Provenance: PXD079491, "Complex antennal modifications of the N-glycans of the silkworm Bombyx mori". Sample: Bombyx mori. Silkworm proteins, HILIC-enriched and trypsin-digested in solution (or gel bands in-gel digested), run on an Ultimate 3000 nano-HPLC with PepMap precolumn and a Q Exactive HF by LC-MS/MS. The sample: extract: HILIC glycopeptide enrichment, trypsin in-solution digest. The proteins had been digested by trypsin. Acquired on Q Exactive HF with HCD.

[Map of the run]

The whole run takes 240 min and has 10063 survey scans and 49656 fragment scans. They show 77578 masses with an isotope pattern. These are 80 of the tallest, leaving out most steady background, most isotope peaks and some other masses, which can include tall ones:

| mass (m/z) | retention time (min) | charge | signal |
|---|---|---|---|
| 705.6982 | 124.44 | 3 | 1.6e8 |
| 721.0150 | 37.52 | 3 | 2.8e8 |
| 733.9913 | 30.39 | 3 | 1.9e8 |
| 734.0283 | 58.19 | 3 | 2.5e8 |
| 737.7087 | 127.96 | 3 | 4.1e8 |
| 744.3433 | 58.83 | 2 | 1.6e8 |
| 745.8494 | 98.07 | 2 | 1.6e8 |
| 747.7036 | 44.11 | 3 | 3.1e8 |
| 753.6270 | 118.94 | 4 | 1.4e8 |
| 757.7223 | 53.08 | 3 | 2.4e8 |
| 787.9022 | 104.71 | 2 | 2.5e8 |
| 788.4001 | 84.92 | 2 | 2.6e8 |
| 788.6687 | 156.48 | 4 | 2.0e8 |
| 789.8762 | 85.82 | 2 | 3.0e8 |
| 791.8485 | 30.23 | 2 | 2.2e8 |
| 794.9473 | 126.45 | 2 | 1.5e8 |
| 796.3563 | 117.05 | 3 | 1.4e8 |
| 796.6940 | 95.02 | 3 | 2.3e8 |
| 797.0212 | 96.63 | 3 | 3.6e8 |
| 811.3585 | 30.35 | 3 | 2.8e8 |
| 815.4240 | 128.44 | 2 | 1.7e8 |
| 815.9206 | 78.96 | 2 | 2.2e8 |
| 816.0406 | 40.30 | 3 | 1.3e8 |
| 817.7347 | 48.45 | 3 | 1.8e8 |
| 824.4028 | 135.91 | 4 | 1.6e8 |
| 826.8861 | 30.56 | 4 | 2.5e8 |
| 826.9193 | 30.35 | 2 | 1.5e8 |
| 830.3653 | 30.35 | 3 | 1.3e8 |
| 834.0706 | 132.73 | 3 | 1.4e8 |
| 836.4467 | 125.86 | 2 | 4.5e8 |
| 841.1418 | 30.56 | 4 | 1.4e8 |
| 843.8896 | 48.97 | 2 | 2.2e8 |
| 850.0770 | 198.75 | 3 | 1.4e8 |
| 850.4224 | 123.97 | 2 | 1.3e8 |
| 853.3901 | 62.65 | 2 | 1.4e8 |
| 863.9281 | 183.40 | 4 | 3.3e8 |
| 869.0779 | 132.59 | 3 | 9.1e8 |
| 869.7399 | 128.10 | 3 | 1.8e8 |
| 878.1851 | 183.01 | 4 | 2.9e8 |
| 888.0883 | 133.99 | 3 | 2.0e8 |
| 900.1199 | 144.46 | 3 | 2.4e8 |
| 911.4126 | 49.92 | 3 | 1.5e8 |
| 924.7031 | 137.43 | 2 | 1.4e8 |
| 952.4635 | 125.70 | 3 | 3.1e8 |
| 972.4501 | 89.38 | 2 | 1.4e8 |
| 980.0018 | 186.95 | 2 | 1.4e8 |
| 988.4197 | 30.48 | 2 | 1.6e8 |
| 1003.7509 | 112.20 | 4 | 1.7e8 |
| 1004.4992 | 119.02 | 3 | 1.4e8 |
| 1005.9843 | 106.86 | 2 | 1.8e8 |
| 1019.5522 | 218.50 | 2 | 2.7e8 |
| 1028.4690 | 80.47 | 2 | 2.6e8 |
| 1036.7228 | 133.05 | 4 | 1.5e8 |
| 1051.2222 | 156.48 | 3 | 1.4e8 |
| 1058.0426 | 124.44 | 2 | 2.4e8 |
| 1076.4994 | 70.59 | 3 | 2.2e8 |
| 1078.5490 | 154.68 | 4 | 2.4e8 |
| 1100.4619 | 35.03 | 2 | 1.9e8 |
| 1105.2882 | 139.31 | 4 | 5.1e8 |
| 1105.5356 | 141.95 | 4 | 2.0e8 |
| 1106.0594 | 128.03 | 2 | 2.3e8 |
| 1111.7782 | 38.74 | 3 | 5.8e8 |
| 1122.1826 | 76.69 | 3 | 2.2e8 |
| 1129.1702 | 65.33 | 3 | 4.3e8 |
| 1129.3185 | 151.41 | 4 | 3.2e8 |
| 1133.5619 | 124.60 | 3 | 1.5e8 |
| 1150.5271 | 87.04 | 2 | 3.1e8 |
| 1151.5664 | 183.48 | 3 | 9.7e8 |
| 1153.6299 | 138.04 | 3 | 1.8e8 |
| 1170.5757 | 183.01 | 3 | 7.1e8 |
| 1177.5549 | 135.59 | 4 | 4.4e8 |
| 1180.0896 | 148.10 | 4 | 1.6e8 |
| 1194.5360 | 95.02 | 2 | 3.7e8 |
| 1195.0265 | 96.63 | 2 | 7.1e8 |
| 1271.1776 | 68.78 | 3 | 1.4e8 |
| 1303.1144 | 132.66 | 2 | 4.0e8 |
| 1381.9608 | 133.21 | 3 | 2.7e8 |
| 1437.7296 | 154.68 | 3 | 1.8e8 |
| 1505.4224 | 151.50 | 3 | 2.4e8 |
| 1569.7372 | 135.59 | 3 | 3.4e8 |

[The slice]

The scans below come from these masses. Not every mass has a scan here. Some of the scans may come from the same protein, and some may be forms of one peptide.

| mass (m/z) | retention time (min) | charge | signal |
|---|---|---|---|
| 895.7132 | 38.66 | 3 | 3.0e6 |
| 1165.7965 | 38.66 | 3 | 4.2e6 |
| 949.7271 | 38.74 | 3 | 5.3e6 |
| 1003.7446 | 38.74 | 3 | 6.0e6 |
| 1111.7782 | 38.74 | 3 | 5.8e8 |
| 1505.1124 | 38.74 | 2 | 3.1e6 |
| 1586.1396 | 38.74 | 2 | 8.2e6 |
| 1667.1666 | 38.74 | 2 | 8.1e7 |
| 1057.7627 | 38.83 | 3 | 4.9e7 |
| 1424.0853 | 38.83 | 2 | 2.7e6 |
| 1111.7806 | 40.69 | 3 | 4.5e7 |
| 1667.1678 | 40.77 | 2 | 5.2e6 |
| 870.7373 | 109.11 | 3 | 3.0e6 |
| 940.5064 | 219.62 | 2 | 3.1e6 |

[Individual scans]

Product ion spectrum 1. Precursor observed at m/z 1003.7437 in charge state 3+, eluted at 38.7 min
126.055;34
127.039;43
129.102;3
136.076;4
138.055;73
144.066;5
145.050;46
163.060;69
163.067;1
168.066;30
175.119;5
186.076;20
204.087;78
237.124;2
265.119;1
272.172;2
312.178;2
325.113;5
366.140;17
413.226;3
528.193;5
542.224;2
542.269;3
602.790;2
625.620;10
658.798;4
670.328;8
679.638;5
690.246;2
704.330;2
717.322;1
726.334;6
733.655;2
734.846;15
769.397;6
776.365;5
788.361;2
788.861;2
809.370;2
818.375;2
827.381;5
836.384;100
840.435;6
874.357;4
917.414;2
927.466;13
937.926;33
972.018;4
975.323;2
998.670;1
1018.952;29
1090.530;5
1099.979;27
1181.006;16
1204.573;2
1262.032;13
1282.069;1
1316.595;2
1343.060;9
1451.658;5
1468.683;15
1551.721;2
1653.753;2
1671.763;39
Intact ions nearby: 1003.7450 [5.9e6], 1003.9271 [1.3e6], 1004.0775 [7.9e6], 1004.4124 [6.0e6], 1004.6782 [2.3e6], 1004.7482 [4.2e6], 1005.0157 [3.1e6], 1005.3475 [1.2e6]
Top hit: YTN(HexNAc2Hex7)YSAVQETHR (0.90)
Protein: Chitin deacetylase 1 (CDA1, H9J9M0)
Peak assignments:
m/z 175.119: y(1)+ +R
m/z 312.178: y(2)+ +H
m/z 413.226: y(3)+ +T
m/z 542.269: y(4)+ +E
m/z 670.328: y(5)+ +Q
m/z 769.397: y(6)+ +V
m/z 840.435: y(7)+ +A
m/z 927.466: y(8)+ +S
m/z 1090.530: y(9)+ +Y
m/z 1204.573: y(10)+ +N
m/z 602.790: y(10)++
m/z 265.119: b(2)+ +YT
m/z 542.224: b(4)+ +NY
m/z 237.124: a(2)+
m/z 138.055: HexNAc fragment
m/z 144.066: HexNAc fragment
m/z 168.066: HexNAc-2H2O
m/z 186.076: HexNAc-H2O
m/z 204.087: HexNAc
m/z 366.140: HexHexNAc
m/z 528.193: Hex2HexNAc
m/z 625.620: Y2+++
m/z 679.638: Y3+++
m/z 733.655: Y4+++
m/z 734.846: Y0++
m/z 836.384: Y1++
m/z 937.926: Y2++
m/z 1018.952: Y3++
m/z 1099.979: Y4++
m/z 1181.006: Y5++
m/z 1468.683: Y0+
m/z 1671.763: Y1+
m/z 136.076: imm. Y

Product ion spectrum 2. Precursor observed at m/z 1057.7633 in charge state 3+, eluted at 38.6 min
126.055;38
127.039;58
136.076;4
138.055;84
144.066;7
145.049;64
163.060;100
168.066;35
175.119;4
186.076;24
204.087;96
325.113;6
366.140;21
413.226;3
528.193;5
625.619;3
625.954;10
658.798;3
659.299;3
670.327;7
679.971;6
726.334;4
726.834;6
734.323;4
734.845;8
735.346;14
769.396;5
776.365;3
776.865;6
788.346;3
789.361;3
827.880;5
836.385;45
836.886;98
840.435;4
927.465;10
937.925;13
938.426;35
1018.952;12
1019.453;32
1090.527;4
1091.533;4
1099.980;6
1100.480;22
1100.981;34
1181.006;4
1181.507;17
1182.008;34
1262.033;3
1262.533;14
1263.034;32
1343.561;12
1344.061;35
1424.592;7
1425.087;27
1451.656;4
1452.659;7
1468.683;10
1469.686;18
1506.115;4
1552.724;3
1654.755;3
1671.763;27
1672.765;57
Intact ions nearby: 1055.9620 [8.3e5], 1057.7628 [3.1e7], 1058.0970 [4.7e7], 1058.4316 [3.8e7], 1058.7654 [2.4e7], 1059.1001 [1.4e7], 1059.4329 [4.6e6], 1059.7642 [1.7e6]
Top hit: YTN(HexNAc2Hex8)YSAVQETHR (0.90)
Protein: Chitin deacetylase 1 (CDA1, H9J9M0)
Peak assignments:
m/z 175.119: y(1)+ +R
m/z 413.226: y(3)+ +TH
m/z 670.327: y(5)+ +QE
m/z 769.396: y(6)+ +V
m/z 840.435: y(7)+ +A
m/z 927.465: y(8)+ +S
m/z 1090.527: y(9)+ +Y
m/z 138.055: HexNAc fragment
m/z 144.066: HexNAc fragment
m/z 168.066: HexNAc-2H2O
m/z 186.076: HexNAc-H2O
m/z 204.087: HexNAc
m/z 366.140: HexHexNAc
m/z 528.193: Hex2HexNAc
m/z 625.619: Y2+++
m/z 734.845: Y0++
m/z 836.385: Y1++
m/z 937.925: Y2++
m/z 1018.952: Y3++
m/z 1099.980: Y4++
m/z 1181.006: Y5++
m/z 1468.683: Y0+
m/z 1671.763: Y1+
m/z 136.076: imm. Y
m/z 735.346: Y0++ iso1
m/z 1091.533: y(9)+ iso1

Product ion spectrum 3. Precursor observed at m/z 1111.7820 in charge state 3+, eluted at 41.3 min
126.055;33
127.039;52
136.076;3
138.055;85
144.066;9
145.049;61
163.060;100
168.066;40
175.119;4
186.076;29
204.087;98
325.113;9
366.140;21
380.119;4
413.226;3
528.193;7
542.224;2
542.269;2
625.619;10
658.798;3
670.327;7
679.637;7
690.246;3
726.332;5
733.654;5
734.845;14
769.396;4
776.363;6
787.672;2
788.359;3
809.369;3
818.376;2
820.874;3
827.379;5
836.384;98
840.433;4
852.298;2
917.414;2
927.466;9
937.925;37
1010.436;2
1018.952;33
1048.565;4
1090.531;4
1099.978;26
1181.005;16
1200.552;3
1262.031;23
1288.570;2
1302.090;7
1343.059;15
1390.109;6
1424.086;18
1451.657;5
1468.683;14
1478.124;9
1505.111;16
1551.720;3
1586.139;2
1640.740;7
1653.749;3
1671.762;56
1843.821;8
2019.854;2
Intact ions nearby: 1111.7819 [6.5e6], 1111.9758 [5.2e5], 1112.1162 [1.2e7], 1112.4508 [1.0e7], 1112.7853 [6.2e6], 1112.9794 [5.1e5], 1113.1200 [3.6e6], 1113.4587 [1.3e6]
Top hit: YTN(HexNAc2Hex9)YSAVQETHR (0.90)
Protein: Chitin deacetylase 1 (CDA1, H9J9M0)
Peak assignments:
m/z 175.119: y(1)+ +R
m/z 413.226: y(3)+ +TH
m/z 542.269: y(4)+ +E
m/z 670.327: y(5)+ +Q
m/z 769.396: y(6)+ +V
m/z 840.433: y(7)+ +A
m/z 927.466: y(8)+ +S
m/z 1090.531: y(9)+ +Y
m/z 542.224: b(4)+
m/z 138.055: HexNAc fragment
m/z 144.066: HexNAc fragment
m/z 168.066: HexNAc-2H2O
m/z 186.076: HexNAc-H2O
m/z 204.087: HexNAc
m/z 366.140: HexHexNAc
m/z 528.193: Hex2HexNAc
m/z 625.619: Y2+++
m/z 679.637: Y3+++
m/z 733.654: Y4+++
m/z 734.845: Y0++
m/z 787.672: Y5+++
m/z 836.384: Y1++
m/z 937.925: Y2++
m/z 1018.952: Y3++
m/z 1099.978: Y4++
m/z 1181.005: Y5++
m/z 1468.683: Y0+
m/z 1671.762: Y1+
m/z 136.076: imm. Y

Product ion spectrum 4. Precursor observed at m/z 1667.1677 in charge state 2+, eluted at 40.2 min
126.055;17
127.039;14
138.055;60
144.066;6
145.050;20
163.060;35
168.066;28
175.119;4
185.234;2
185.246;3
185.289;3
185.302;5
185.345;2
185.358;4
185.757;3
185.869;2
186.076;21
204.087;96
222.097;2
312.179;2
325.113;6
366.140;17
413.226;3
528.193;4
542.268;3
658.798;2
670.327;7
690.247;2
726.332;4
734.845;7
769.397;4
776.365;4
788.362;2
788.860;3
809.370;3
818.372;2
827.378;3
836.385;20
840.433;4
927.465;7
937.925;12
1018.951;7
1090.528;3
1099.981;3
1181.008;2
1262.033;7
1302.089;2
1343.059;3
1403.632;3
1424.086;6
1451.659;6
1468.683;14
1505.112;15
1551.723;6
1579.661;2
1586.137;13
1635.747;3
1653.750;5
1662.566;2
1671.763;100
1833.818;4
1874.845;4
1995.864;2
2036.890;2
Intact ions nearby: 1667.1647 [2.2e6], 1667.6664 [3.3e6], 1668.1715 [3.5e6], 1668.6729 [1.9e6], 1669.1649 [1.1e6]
Top hit: YTN(HexNAc2Hex9)YSAVQETHR (0.90)
Protein: Chitin deacetylase 1 (CDA1, H9J9M0)
Peak assignments:
m/z 175.119: y(1)+ +R
m/z 312.179: y(2)+ +H
m/z 413.226: y(3)+ +T
m/z 542.268: y(4)+ +E
m/z 670.327: y(5)+ +Q
m/z 769.397: y(6)+ +V
m/z 840.433: y(7)+ +A
m/z 927.465: y(8)+ +S
m/z 1090.528: y(9)+ +Y
m/z 138.055: HexNAc fragment
m/z 144.066: HexNAc fragment
m/z 168.066: HexNAc-2H2O
m/z 186.076: HexNAc-H2O
m/z 204.087: HexNAc
m/z 366.140: HexHexNAc
m/z 528.193: Hex2HexNAc
m/z 734.845: Y0++
m/z 836.385: Y1++
m/z 937.925: Y2++
m/z 1018.951: Y3++
m/z 1099.981: Y4++
m/z 1181.008: Y5++
m/z 1468.683: Y0+
m/z 1671.763: Y1+
m/z 1874.845: Y2+
m/z 2036.890: Y3+

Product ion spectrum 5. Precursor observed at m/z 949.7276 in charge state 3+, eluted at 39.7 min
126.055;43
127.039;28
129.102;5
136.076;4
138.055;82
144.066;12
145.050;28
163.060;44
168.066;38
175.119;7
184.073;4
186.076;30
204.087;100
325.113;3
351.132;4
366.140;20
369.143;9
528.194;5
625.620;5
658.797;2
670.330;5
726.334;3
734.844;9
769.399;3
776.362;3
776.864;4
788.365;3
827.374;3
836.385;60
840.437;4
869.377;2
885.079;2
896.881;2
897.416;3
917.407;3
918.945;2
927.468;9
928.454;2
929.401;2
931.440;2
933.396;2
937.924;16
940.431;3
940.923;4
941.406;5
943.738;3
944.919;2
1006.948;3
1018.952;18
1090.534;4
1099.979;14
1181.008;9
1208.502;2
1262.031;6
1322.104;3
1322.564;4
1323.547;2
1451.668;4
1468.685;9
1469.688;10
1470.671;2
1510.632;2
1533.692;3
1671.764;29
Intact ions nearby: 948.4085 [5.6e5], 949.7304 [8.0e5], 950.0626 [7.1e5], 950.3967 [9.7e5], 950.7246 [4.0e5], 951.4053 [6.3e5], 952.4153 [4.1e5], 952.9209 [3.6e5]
Top hit: YTN(HexNAc2Hex6)YSAVQETHR (0.90)
Protein: Chitin deacetylase 1 (CDA1, H9J9M0)
Peak assignments:
m/z 175.119: y(1)+ +R
m/z 670.330: y(5)+
m/z 769.399: y(6)+ +V
m/z 840.437: y(7)+ +A
m/z 927.468: y(8)+ +S
m/z 1090.534: y(9)+ +Y
m/z 138.055: HexNAc fragment
m/z 144.066: HexNAc fragment
m/z 168.066: HexNAc-2H2O
m/z 186.076: HexNAc-H2O
m/z 204.087: HexNAc
m/z 366.140: HexHexNAc
m/z 528.194: Hex2HexNAc
m/z 625.620: Y2+++
m/z 734.844: Y0++
m/z 836.385: Y1++
m/z 937.924: Y2++
m/z 1018.952: Y3++
m/z 1099.979: Y4++
m/z 1181.008: Y5++
m/z 1468.685: Y0+
m/z 1671.764: Y1+
m/z 136.076: imm. Y
m/z 1469.688: Y0+ iso1

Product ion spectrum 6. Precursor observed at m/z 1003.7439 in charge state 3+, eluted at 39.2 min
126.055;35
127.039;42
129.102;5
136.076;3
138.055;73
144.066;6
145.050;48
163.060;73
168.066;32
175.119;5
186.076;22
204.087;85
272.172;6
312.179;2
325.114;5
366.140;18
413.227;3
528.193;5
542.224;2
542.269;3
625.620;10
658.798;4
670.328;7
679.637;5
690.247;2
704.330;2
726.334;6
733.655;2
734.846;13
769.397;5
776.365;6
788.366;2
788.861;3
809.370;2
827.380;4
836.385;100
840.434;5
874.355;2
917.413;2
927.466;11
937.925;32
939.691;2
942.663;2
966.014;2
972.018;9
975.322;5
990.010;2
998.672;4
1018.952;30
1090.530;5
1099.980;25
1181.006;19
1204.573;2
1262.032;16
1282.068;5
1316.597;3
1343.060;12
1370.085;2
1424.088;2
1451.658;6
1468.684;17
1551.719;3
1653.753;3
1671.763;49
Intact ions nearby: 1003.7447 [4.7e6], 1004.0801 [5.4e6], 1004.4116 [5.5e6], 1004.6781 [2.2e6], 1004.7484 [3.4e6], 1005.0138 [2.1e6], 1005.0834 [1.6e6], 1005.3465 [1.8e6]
Top hit: YTN(HexNAc2Hex7)YSAVQETHR (0.90)
Protein: Chitin deacetylase 1 (CDA1, H9J9M0)
Peak assignments:
m/z 175.119: y(1)+ +R
m/z 312.179: y(2)+ +H
m/z 413.227: y(3)+ +T
m/z 542.269: y(4)+ +E
m/z 670.328: y(5)+ +Q
m/z 769.397: y(6)+ +V
m/z 840.434: y(7)+ +A
m/z 927.466: y(8)+ +S
m/z 1090.530: y(9)+ +Y
m/z 1204.573: y(10)+ +N
m/z 542.224: b(4)+
m/z 138.055: HexNAc fragment
m/z 144.066: HexNAc fragment
m/z 168.066: HexNAc-2H2O
m/z 186.076: HexNAc-H2O
m/z 204.087: HexNAc
m/z 366.140: HexHexNAc
m/z 528.193: Hex2HexNAc
m/z 625.620: Y2+++
m/z 679.637: Y3+++
m/z 733.655: Y4+++
m/z 734.846: Y0++
m/z 836.385: Y1++
m/z 937.925: Y2++
m/z 1018.952: Y3++
m/z 1099.980: Y4++
m/z 1181.006: Y5++
m/z 1468.684: Y0+
m/z 1671.763: Y1+
m/z 136.076: imm. Y

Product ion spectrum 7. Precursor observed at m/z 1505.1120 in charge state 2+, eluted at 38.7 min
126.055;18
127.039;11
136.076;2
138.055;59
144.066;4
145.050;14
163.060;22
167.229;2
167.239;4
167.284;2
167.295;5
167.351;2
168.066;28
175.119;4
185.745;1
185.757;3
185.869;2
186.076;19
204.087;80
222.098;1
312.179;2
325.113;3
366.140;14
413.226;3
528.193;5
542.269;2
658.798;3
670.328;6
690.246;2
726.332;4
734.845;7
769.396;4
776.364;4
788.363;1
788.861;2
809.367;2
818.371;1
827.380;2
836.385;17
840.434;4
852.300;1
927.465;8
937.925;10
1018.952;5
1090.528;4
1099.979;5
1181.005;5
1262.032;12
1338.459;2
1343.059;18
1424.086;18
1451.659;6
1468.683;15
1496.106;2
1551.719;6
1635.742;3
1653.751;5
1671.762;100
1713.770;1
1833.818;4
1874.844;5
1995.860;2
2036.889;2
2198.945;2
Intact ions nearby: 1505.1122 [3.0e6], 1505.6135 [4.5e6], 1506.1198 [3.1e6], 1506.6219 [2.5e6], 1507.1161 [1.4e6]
Top hit: YTN(HexNAc2Hex7)YSAVQETHR (0.90)
Protein: Chitin deacetylase 1 (CDA1, H9J9M0)
Peak assignments:
m/z 175.119: y(1)+ +R
m/z 312.179: y(2)+ +H
m/z 413.226: y(3)+ +T
m/z 542.269: y(4)+ +E
m/z 670.328: y(5)+ +Q
m/z 769.396: y(6)+ +V
m/z 840.434: y(7)+ +A
m/z 927.465: y(8)+ +S
m/z 1090.528: y(9)+ +Y
m/z 138.055: HexNAc fragment
m/z 144.066: HexNAc fragment
m/z 168.066: HexNAc-2H2O
m/z 186.076: HexNAc-H2O
m/z 204.087: HexNAc
m/z 366.140: HexHexNAc
m/z 528.193: Hex2HexNAc
m/z 734.845: Y0++
m/z 836.385: Y1++
m/z 937.925: Y2++
m/z 1018.952: Y3++
m/z 1099.979: Y4++
m/z 1181.005: Y5++
m/z 1468.683: Y0+
m/z 1671.762: Y1+
m/z 1874.844: Y2+
m/z 2036.889: Y3+
m/z 2198.945: Y4+
m/z 136.076: imm. Y

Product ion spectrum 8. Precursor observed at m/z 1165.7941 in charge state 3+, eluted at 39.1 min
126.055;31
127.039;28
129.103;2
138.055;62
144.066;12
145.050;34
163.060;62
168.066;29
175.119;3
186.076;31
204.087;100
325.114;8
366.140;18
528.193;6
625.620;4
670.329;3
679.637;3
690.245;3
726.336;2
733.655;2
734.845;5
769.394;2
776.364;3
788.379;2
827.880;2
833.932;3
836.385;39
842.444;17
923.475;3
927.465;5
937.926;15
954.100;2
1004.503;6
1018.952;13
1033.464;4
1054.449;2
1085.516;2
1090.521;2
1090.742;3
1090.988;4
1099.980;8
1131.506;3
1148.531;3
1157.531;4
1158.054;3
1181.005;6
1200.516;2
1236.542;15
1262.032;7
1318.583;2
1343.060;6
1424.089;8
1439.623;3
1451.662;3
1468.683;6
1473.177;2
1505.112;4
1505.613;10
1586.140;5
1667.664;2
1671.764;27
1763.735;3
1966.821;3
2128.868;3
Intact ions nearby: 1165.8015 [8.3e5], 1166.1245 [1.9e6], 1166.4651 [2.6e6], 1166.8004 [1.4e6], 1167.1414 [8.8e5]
Top hit: YTN(HexNAc2Hex10)YSAVQETHR (0.90)
Protein: Chitin deacetylase 1 (CDA1, H9J9M0)
Peak assignments:
m/z 175.119: y(1)+ +R
m/z 670.329: y(5)+
m/z 769.394: y(6)+ +V
m/z 927.465: y(8)+ +SA
m/z 1090.521: y(9)+ +Y
m/z 1157.531: b(10)+
m/z 138.055: HexNAc fragment
m/z 144.066: HexNAc fragment
m/z 168.066: HexNAc-2H2O
m/z 186.076: HexNAc-H2O
m/z 204.087: HexNAc
m/z 366.140: HexHexNAc
m/z 528.193: Hex2HexNAc
m/z 625.620: Y2+++
m/z 679.637: Y3+++
m/z 733.655: Y4+++
m/z 734.845: Y0++
m/z 836.385: Y1++
m/z 937.926: Y2++
m/z 1018.952: Y3++
m/z 1099.980: Y4++
m/z 1181.005: Y5++
m/z 1468.683: Y0+
m/z 1671.764: Y1+

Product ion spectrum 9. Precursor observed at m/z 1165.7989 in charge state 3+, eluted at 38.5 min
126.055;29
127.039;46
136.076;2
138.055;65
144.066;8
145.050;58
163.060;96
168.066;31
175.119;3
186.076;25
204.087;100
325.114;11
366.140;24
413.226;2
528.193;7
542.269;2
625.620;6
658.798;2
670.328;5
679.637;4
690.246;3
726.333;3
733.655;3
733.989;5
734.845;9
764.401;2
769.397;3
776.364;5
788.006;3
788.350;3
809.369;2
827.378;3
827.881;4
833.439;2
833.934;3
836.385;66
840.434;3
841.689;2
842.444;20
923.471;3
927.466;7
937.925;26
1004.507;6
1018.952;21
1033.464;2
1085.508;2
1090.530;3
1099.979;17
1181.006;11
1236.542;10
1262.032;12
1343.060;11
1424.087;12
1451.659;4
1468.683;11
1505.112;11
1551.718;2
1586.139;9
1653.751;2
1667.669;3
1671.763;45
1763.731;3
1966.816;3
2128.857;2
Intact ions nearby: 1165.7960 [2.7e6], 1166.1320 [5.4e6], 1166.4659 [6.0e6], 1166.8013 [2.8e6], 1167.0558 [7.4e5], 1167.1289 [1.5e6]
Top hit: YTN(HexNAc2Hex10)YSAVQETHR (0.90)
Protein: Chitin deacetylase 1 (CDA1, H9J9M0)
Peak assignments:
m/z 175.119: y(1)+ +R
m/z 413.226: y(3)+ +TH
m/z 542.269: y(4)+ +E
m/z 670.328: y(5)+ +Q
m/z 769.397: y(6)+ +V
m/z 840.434: y(7)+ +A
m/z 927.466: y(8)+ +S
m/z 1090.530: y(9)+ +Y
m/z 138.055: HexNAc fragment
m/z 144.066: HexNAc fragment
m/z 168.066: HexNAc-2H2O
m/z 186.076: HexNAc-H2O
m/z 204.087: HexNAc
m/z 366.140: HexHexNAc
m/z 528.193: Hex2HexNAc
m/z 625.620: Y2+++
m/z 679.637: Y3+++
m/z 733.655: Y4+++
m/z 734.845: Y0++
m/z 836.385: Y1++
m/z 937.925: Y2++
m/z 1018.952: Y3++
m/z 1099.979: Y4++
m/z 1181.006: Y5++
m/z 1468.683: Y0+
m/z 1671.763: Y1+
m/z 136.076: imm. Y
m/z 733.989: Y4+++ iso1

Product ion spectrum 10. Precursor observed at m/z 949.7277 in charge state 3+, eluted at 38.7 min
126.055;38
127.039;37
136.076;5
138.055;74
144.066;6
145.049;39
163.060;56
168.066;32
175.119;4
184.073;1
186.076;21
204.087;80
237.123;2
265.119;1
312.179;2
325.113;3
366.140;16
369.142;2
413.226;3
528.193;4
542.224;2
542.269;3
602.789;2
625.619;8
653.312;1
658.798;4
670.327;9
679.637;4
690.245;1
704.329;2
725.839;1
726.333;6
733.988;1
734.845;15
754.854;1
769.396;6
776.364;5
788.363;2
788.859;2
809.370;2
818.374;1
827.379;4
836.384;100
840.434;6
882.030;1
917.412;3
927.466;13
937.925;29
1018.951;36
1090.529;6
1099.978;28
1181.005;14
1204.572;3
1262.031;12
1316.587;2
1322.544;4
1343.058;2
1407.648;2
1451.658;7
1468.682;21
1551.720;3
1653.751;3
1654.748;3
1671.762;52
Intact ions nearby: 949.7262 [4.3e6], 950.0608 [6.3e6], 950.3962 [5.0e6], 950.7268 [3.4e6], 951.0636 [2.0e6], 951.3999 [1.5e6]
Top hit: YTN(HexNAc2Hex6)YSAVQETHR (0.90)
Protein: Chitin deacetylase 1 (CDA1, H9J9M0)
Peak assignments:
m/z 175.119: y(1)+ +R
m/z 312.179: y(2)+ +H
m/z 413.226: y(3)+ +T
m/z 542.269: y(4)+ +E
m/z 670.327: y(5)+ +Q
m/z 769.396: y(6)+ +V
m/z 840.434: y(7)+ +A
m/z 927.466: y(8)+ +S
m/z 1090.529: y(9)+ +Y
m/z 1204.572: y(10)+ +N
m/z 602.789: y(10)++
m/z 653.312: y(11)++ +T
m/z 265.119: b(2)+ +YT
m/z 542.224: b(4)+ +NY
m/z 237.123: a(2)+
m/z 138.055: HexNAc fragment
m/z 144.066: HexNAc fragment
m/z 168.066: HexNAc-2H2O
m/z 186.076: HexNAc-H2O
m/z 204.087: HexNAc
m/z 366.140: HexHexNAc
m/z 528.193: Hex2HexNAc
m/z 625.619: Y2+++
m/z 679.637: Y3+++
m/z 734.845: Y0++
m/z 836.384: Y1++
m/z 937.925: Y2++
m/z 1018.951: Y3++
m/z 1099.978: Y4++
m/z 1181.005: Y5++
m/z 1468.682: Y0+
m/z 1671.762: Y1+
m/z 136.076: imm. Y

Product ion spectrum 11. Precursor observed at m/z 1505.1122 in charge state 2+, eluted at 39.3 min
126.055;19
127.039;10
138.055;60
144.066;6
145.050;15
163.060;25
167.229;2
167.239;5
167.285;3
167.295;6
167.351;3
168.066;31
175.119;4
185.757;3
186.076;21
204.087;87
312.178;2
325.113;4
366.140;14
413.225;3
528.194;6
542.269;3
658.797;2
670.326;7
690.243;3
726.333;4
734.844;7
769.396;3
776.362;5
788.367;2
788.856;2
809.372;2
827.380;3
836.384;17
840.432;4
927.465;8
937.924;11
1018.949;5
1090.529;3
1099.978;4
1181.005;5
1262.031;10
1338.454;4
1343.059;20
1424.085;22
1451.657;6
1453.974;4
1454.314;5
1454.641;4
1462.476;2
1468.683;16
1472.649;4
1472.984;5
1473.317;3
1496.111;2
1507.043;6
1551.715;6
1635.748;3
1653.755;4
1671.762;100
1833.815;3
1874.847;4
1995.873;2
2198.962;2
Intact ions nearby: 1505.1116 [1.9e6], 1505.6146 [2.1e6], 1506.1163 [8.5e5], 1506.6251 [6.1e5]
Top hit: YTN(HexNAc2Hex7)YSAVQETHR (0.90)
Protein: Chitin deacetylase 1 (CDA1, H9J9M0)
Peak assignments:
m/z 175.119: y(1)+ +R
m/z 312.178: y(2)+ +H
m/z 413.225: y(3)+ +T
m/z 542.269: y(4)+ +E
m/z 670.326: y(5)+ +Q
m/z 769.396: y(6)+ +V
m/z 840.432: y(7)+ +A
m/z 927.465: y(8)+ +S
m/z 1090.529: y(9)+ +Y
m/z 138.055: HexNAc fragment
m/z 144.066: HexNAc fragment
m/z 168.066: HexNAc-2H2O
m/z 186.076: HexNAc-H2O
m/z 204.087: HexNAc
m/z 366.140: HexHexNAc
m/z 528.194: Hex2HexNAc
m/z 734.844: Y0++
m/z 836.384: Y1++
m/z 937.924: Y2++
m/z 1018.949: Y3++
m/z 1099.978: Y4++
m/z 1181.005: Y5++
m/z 1468.683: Y0+
m/z 1671.762: Y1+
m/z 1874.847: Y2+
m/z 2198.962: Y4+

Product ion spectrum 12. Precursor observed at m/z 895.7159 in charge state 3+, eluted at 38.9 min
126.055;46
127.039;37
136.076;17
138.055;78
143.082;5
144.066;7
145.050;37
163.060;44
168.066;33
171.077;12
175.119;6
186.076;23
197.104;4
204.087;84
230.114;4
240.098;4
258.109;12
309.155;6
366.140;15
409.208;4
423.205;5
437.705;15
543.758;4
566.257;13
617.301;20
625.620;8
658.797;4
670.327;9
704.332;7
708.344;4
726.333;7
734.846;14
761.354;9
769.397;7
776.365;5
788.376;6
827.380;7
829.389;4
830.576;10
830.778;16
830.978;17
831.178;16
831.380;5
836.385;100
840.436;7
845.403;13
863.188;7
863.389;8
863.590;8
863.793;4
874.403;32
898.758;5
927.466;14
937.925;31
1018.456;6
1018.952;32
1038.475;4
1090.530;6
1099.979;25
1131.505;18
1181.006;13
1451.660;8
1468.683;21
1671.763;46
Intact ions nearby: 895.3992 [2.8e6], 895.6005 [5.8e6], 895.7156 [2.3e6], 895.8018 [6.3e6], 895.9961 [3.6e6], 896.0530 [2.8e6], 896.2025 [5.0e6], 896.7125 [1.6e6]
Top hit: YTNYSAVQETHR plus an N-glycan near 1216 Da; its composition is open (0.90)
Protein: Chitin deacetylase 1 (CDA1, H9J9M0)
Peak assignments:
m/z 175.119: y(1)+ +R
m/z 670.327: y(5)+
m/z 769.397: y(6)+ +V
m/z 840.436: y(7)+ +A
m/z 927.466: y(8)+ +S
m/z 1090.530: y(9)+ +Y
m/z 138.055: HexNAc fragment
m/z 144.066: HexNAc fragment
m/z 168.066: HexNAc-2H2O
m/z 186.076: HexNAc-H2O
m/z 204.087: HexNAc
m/z 366.140: HexHexNAc
m/z 625.620: Y2+++
m/z 734.846: Y0++
m/z 836.385: Y1++
m/z 937.925: Y2++
m/z 1018.952: Y3++
m/z 1099.979: Y4++
m/z 1181.006: Y5++
m/z 1468.683: Y0+
m/z 1671.763: Y1+
m/z 230.114: internal QE-CO
m/z 240.098: internal QE-H2O
m/z 258.109: internal QE
m/z 136.076: imm. Y

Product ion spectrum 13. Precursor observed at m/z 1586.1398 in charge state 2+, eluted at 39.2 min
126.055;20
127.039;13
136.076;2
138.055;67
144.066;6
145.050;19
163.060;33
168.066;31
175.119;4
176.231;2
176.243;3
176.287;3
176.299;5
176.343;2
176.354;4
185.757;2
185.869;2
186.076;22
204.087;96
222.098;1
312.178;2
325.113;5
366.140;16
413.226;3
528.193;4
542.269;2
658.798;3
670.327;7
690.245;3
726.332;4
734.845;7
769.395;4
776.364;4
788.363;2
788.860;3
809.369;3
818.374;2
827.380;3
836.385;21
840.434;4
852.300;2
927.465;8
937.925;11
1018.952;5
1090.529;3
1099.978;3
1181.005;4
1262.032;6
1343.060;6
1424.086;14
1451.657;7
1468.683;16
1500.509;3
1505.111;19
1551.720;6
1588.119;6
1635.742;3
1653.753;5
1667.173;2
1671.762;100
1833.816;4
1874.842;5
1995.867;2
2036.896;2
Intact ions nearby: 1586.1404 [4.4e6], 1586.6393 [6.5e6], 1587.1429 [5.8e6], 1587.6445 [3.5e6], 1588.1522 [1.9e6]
Top hit: YTN(HexNAc2Hex8)YSAVQETHR (0.90)
Protein: Chitin deacetylase 1 (CDA1, H9J9M0)
Peak assignments:
m/z 175.119: y(1)+ +R
m/z 312.178: y(2)+ +H
m/z 413.226: y(3)+ +T
m/z 542.269: y(4)+ +E
m/z 670.327: y(5)+ +Q
m/z 769.395: y(6)+ +V
m/z 840.434: y(7)+ +A
m/z 927.465: y(8)+ +S
m/z 1090.529: y(9)+ +Y
m/z 138.055: HexNAc fragment
m/z 144.066: HexNAc fragment
m/z 168.066: HexNAc-2H2O
m/z 186.076: HexNAc-H2O
m/z 204.087: HexNAc
m/z 366.140: HexHexNAc
m/z 528.193: Hex2HexNAc
m/z 734.845: Y0++
m/z 836.385: Y1++
m/z 937.925: Y2++
m/z 1018.952: Y3++
m/z 1099.978: Y4++
m/z 1181.005: Y5++
m/z 1468.683: Y0+
m/z 1671.762: Y1+
m/z 1874.842: Y2+
m/z 2036.896: Y3+
m/z 136.076: imm. Y

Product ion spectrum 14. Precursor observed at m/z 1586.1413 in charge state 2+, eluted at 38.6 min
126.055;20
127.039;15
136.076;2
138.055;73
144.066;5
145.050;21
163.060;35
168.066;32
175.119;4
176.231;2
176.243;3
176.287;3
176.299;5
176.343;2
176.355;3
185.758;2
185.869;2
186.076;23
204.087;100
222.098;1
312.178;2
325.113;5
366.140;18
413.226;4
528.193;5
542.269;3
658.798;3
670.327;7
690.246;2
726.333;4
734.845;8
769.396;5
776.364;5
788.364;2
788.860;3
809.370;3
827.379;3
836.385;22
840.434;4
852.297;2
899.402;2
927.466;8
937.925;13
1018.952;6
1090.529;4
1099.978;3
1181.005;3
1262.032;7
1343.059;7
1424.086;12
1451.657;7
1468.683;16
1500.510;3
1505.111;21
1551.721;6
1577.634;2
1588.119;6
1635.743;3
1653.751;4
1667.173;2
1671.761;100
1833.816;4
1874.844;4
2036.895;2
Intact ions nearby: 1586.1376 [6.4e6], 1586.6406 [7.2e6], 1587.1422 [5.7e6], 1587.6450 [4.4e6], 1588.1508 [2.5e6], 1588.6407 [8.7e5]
Top hit: YTN(HexNAc2Hex8)YSAVQETHR (0.90)
Protein: Chitin deacetylase 1 (CDA1, H9J9M0)
Peak assignments:
m/z 175.119: y(1)+ +R
m/z 312.178: y(2)+ +H
m/z 413.226: y(3)+ +T
m/z 542.269: y(4)+ +E
m/z 670.327: y(5)+ +Q
m/z 769.396: y(6)+ +V
m/z 840.434: y(7)+ +A
m/z 927.466: y(8)+ +S
m/z 1090.529: y(9)+ +Y
m/z 138.055: HexNAc fragment
m/z 144.066: HexNAc fragment
m/z 168.066: HexNAc-2H2O
m/z 186.076: HexNAc-H2O
m/z 204.087: HexNAc
m/z 366.140: HexHexNAc
m/z 528.193: Hex2HexNAc
m/z 734.845: Y0++
m/z 836.385: Y1++
m/z 937.925: Y2++
m/z 1018.952: Y3++
m/z 1099.978: Y4++
m/z 1181.005: Y5++
m/z 1468.683: Y0+
m/z 1671.761: Y1+
m/z 1874.844: Y2+
m/z 2036.895: Y3+
m/z 136.076: imm. Y

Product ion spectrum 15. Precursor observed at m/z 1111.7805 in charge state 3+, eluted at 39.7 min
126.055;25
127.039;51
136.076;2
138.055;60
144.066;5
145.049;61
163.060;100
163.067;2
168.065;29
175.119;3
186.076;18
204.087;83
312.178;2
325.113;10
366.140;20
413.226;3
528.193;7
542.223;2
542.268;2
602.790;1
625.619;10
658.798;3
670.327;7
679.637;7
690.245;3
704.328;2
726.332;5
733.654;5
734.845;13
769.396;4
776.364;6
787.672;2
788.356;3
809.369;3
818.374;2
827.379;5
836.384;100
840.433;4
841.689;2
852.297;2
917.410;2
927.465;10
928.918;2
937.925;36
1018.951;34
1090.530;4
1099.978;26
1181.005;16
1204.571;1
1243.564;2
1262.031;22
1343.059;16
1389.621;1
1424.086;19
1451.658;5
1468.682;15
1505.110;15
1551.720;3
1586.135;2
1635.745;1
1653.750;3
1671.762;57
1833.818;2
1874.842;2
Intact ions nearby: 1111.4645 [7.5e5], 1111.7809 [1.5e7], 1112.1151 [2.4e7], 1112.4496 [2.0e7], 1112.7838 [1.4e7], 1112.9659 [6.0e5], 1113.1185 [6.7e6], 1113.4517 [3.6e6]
Top hit: YTN(HexNAc2Hex9)YSAVQETHR (0.90)
Protein: Chitin deacetylase 1 (CDA1, H9J9M0)
Peak assignments:
m/z 175.119: y(1)+ +R
m/z 312.178: y(2)+ +H
m/z 413.226: y(3)+ +T
m/z 542.268: y(4)+ +E
m/z 670.327: y(5)+ +Q
m/z 769.396: y(6)+ +V
m/z 840.433: y(7)+ +A
m/z 927.465: y(8)+ +S
m/z 1090.530: y(9)+ +Y
m/z 1204.571: y(10)+ +N
m/z 602.790: y(10)++
m/z 542.223: b(4)+
m/z 138.055: HexNAc fragment
m/z 144.066: HexNAc fragment
m/z 168.065: HexNAc-2H2O
m/z 186.076: HexNAc-H2O
m/z 204.087: HexNAc
m/z 366.140: HexHexNAc
m/z 528.193: Hex2HexNAc
m/z 625.619: Y2+++
m/z 679.637: Y3+++
m/z 733.654: Y4+++
m/z 734.845: Y0++
m/z 787.672: Y5+++
m/z 836.384: Y1++
m/z 937.925: Y2++
m/z 1018.951: Y3++
m/z 1099.978: Y4++
m/z 1181.005: Y5++
m/z 1468.682: Y0+
m/z 1671.762: Y1+
m/z 1874.842: Y2+
m/z 136.076: imm. Y

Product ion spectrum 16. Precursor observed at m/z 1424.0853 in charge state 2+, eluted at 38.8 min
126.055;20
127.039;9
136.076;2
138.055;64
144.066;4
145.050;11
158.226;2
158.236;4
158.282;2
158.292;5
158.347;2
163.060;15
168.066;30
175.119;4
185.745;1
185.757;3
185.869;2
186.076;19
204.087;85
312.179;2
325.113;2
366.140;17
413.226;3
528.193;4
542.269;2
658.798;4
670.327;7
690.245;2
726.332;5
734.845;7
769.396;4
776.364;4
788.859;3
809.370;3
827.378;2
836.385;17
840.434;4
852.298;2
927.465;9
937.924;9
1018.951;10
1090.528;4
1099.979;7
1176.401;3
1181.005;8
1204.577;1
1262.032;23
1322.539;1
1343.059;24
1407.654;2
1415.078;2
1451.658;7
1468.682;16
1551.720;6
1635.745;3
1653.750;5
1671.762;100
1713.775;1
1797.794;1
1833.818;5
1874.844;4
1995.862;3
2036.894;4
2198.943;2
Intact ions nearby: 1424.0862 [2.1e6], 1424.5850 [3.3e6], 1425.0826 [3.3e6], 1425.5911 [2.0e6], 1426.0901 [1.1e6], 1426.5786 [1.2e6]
Top hit: YTN(HexNAc2Hex6)YSAVQETHR (0.90)
Protein: Chitin deacetylase 1 (CDA1, H9J9M0)
Peak assignments:
m/z 175.119: y(1)+ +R
m/z 312.179: y(2)+ +H
m/z 413.226: y(3)+ +T
m/z 542.269: y(4)+ +E
m/z 670.327: y(5)+ +Q
m/z 769.396: y(6)+ +V
m/z 840.434: y(7)+ +A
m/z 927.465: y(8)+ +S
m/z 1090.528: y(9)+ +Y
m/z 1204.577: y(10)+ +N
m/z 138.055: HexNAc fragment
m/z 144.066: HexNAc fragment
m/z 168.066: HexNAc-2H2O
m/z 186.076: HexNAc-H2O
m/z 204.087: HexNAc
m/z 366.140: HexHexNAc
m/z 528.193: Hex2HexNAc
m/z 734.845: Y0++
m/z 836.385: Y1++
m/z 937.924: Y2++
m/z 1018.951: Y3++
m/z 1099.979: Y4++
m/z 1181.005: Y5++
m/z 1468.682: Y0+
m/z 1671.762: Y1+
m/z 1874.844: Y2+
m/z 2036.894: Y3+
m/z 2198.943: Y4+
m/z 136.076: imm. Y

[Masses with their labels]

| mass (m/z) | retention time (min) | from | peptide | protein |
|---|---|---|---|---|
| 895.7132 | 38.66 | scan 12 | YTNYSAVQETHR carrying about 1216 Da of N-glycan of unsettled composition | CDA1 |
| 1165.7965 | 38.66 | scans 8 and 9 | YTN(HexNAc2Hex10)YSAVQETHR | CDA1 |
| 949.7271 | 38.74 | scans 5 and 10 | YTN(HexNAc2Hex6)YSAVQETHR | CDA1 |
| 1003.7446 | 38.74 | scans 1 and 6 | YTN(HexNAc2Hex7)YSAVQETHR | CDA1 |
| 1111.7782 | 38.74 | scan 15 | YTN(HexNAc2Hex9)YSAVQETHR | CDA1 |
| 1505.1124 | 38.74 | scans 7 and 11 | YTN(HexNAc2Hex7)YSAVQETHR | CDA1 |
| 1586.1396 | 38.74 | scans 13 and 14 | YTN(HexNAc2Hex8)YSAVQETHR | CDA1 |
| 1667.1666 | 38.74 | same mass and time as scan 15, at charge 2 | YTN(HexNAc2Hex9)YSAVQETHR | CDA1 |
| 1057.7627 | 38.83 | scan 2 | YTN(HexNAc2Hex8)YSAVQETHR | CDA1 |
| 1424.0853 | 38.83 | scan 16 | YTN(HexNAc2Hex6)YSAVQETHR | CDA1 |
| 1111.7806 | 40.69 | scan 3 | YTN(HexNAc2Hex9)YSAVQETHR | CDA1 |
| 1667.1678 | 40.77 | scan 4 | YTN(HexNAc2Hex9)YSAVQETHR | CDA1 |
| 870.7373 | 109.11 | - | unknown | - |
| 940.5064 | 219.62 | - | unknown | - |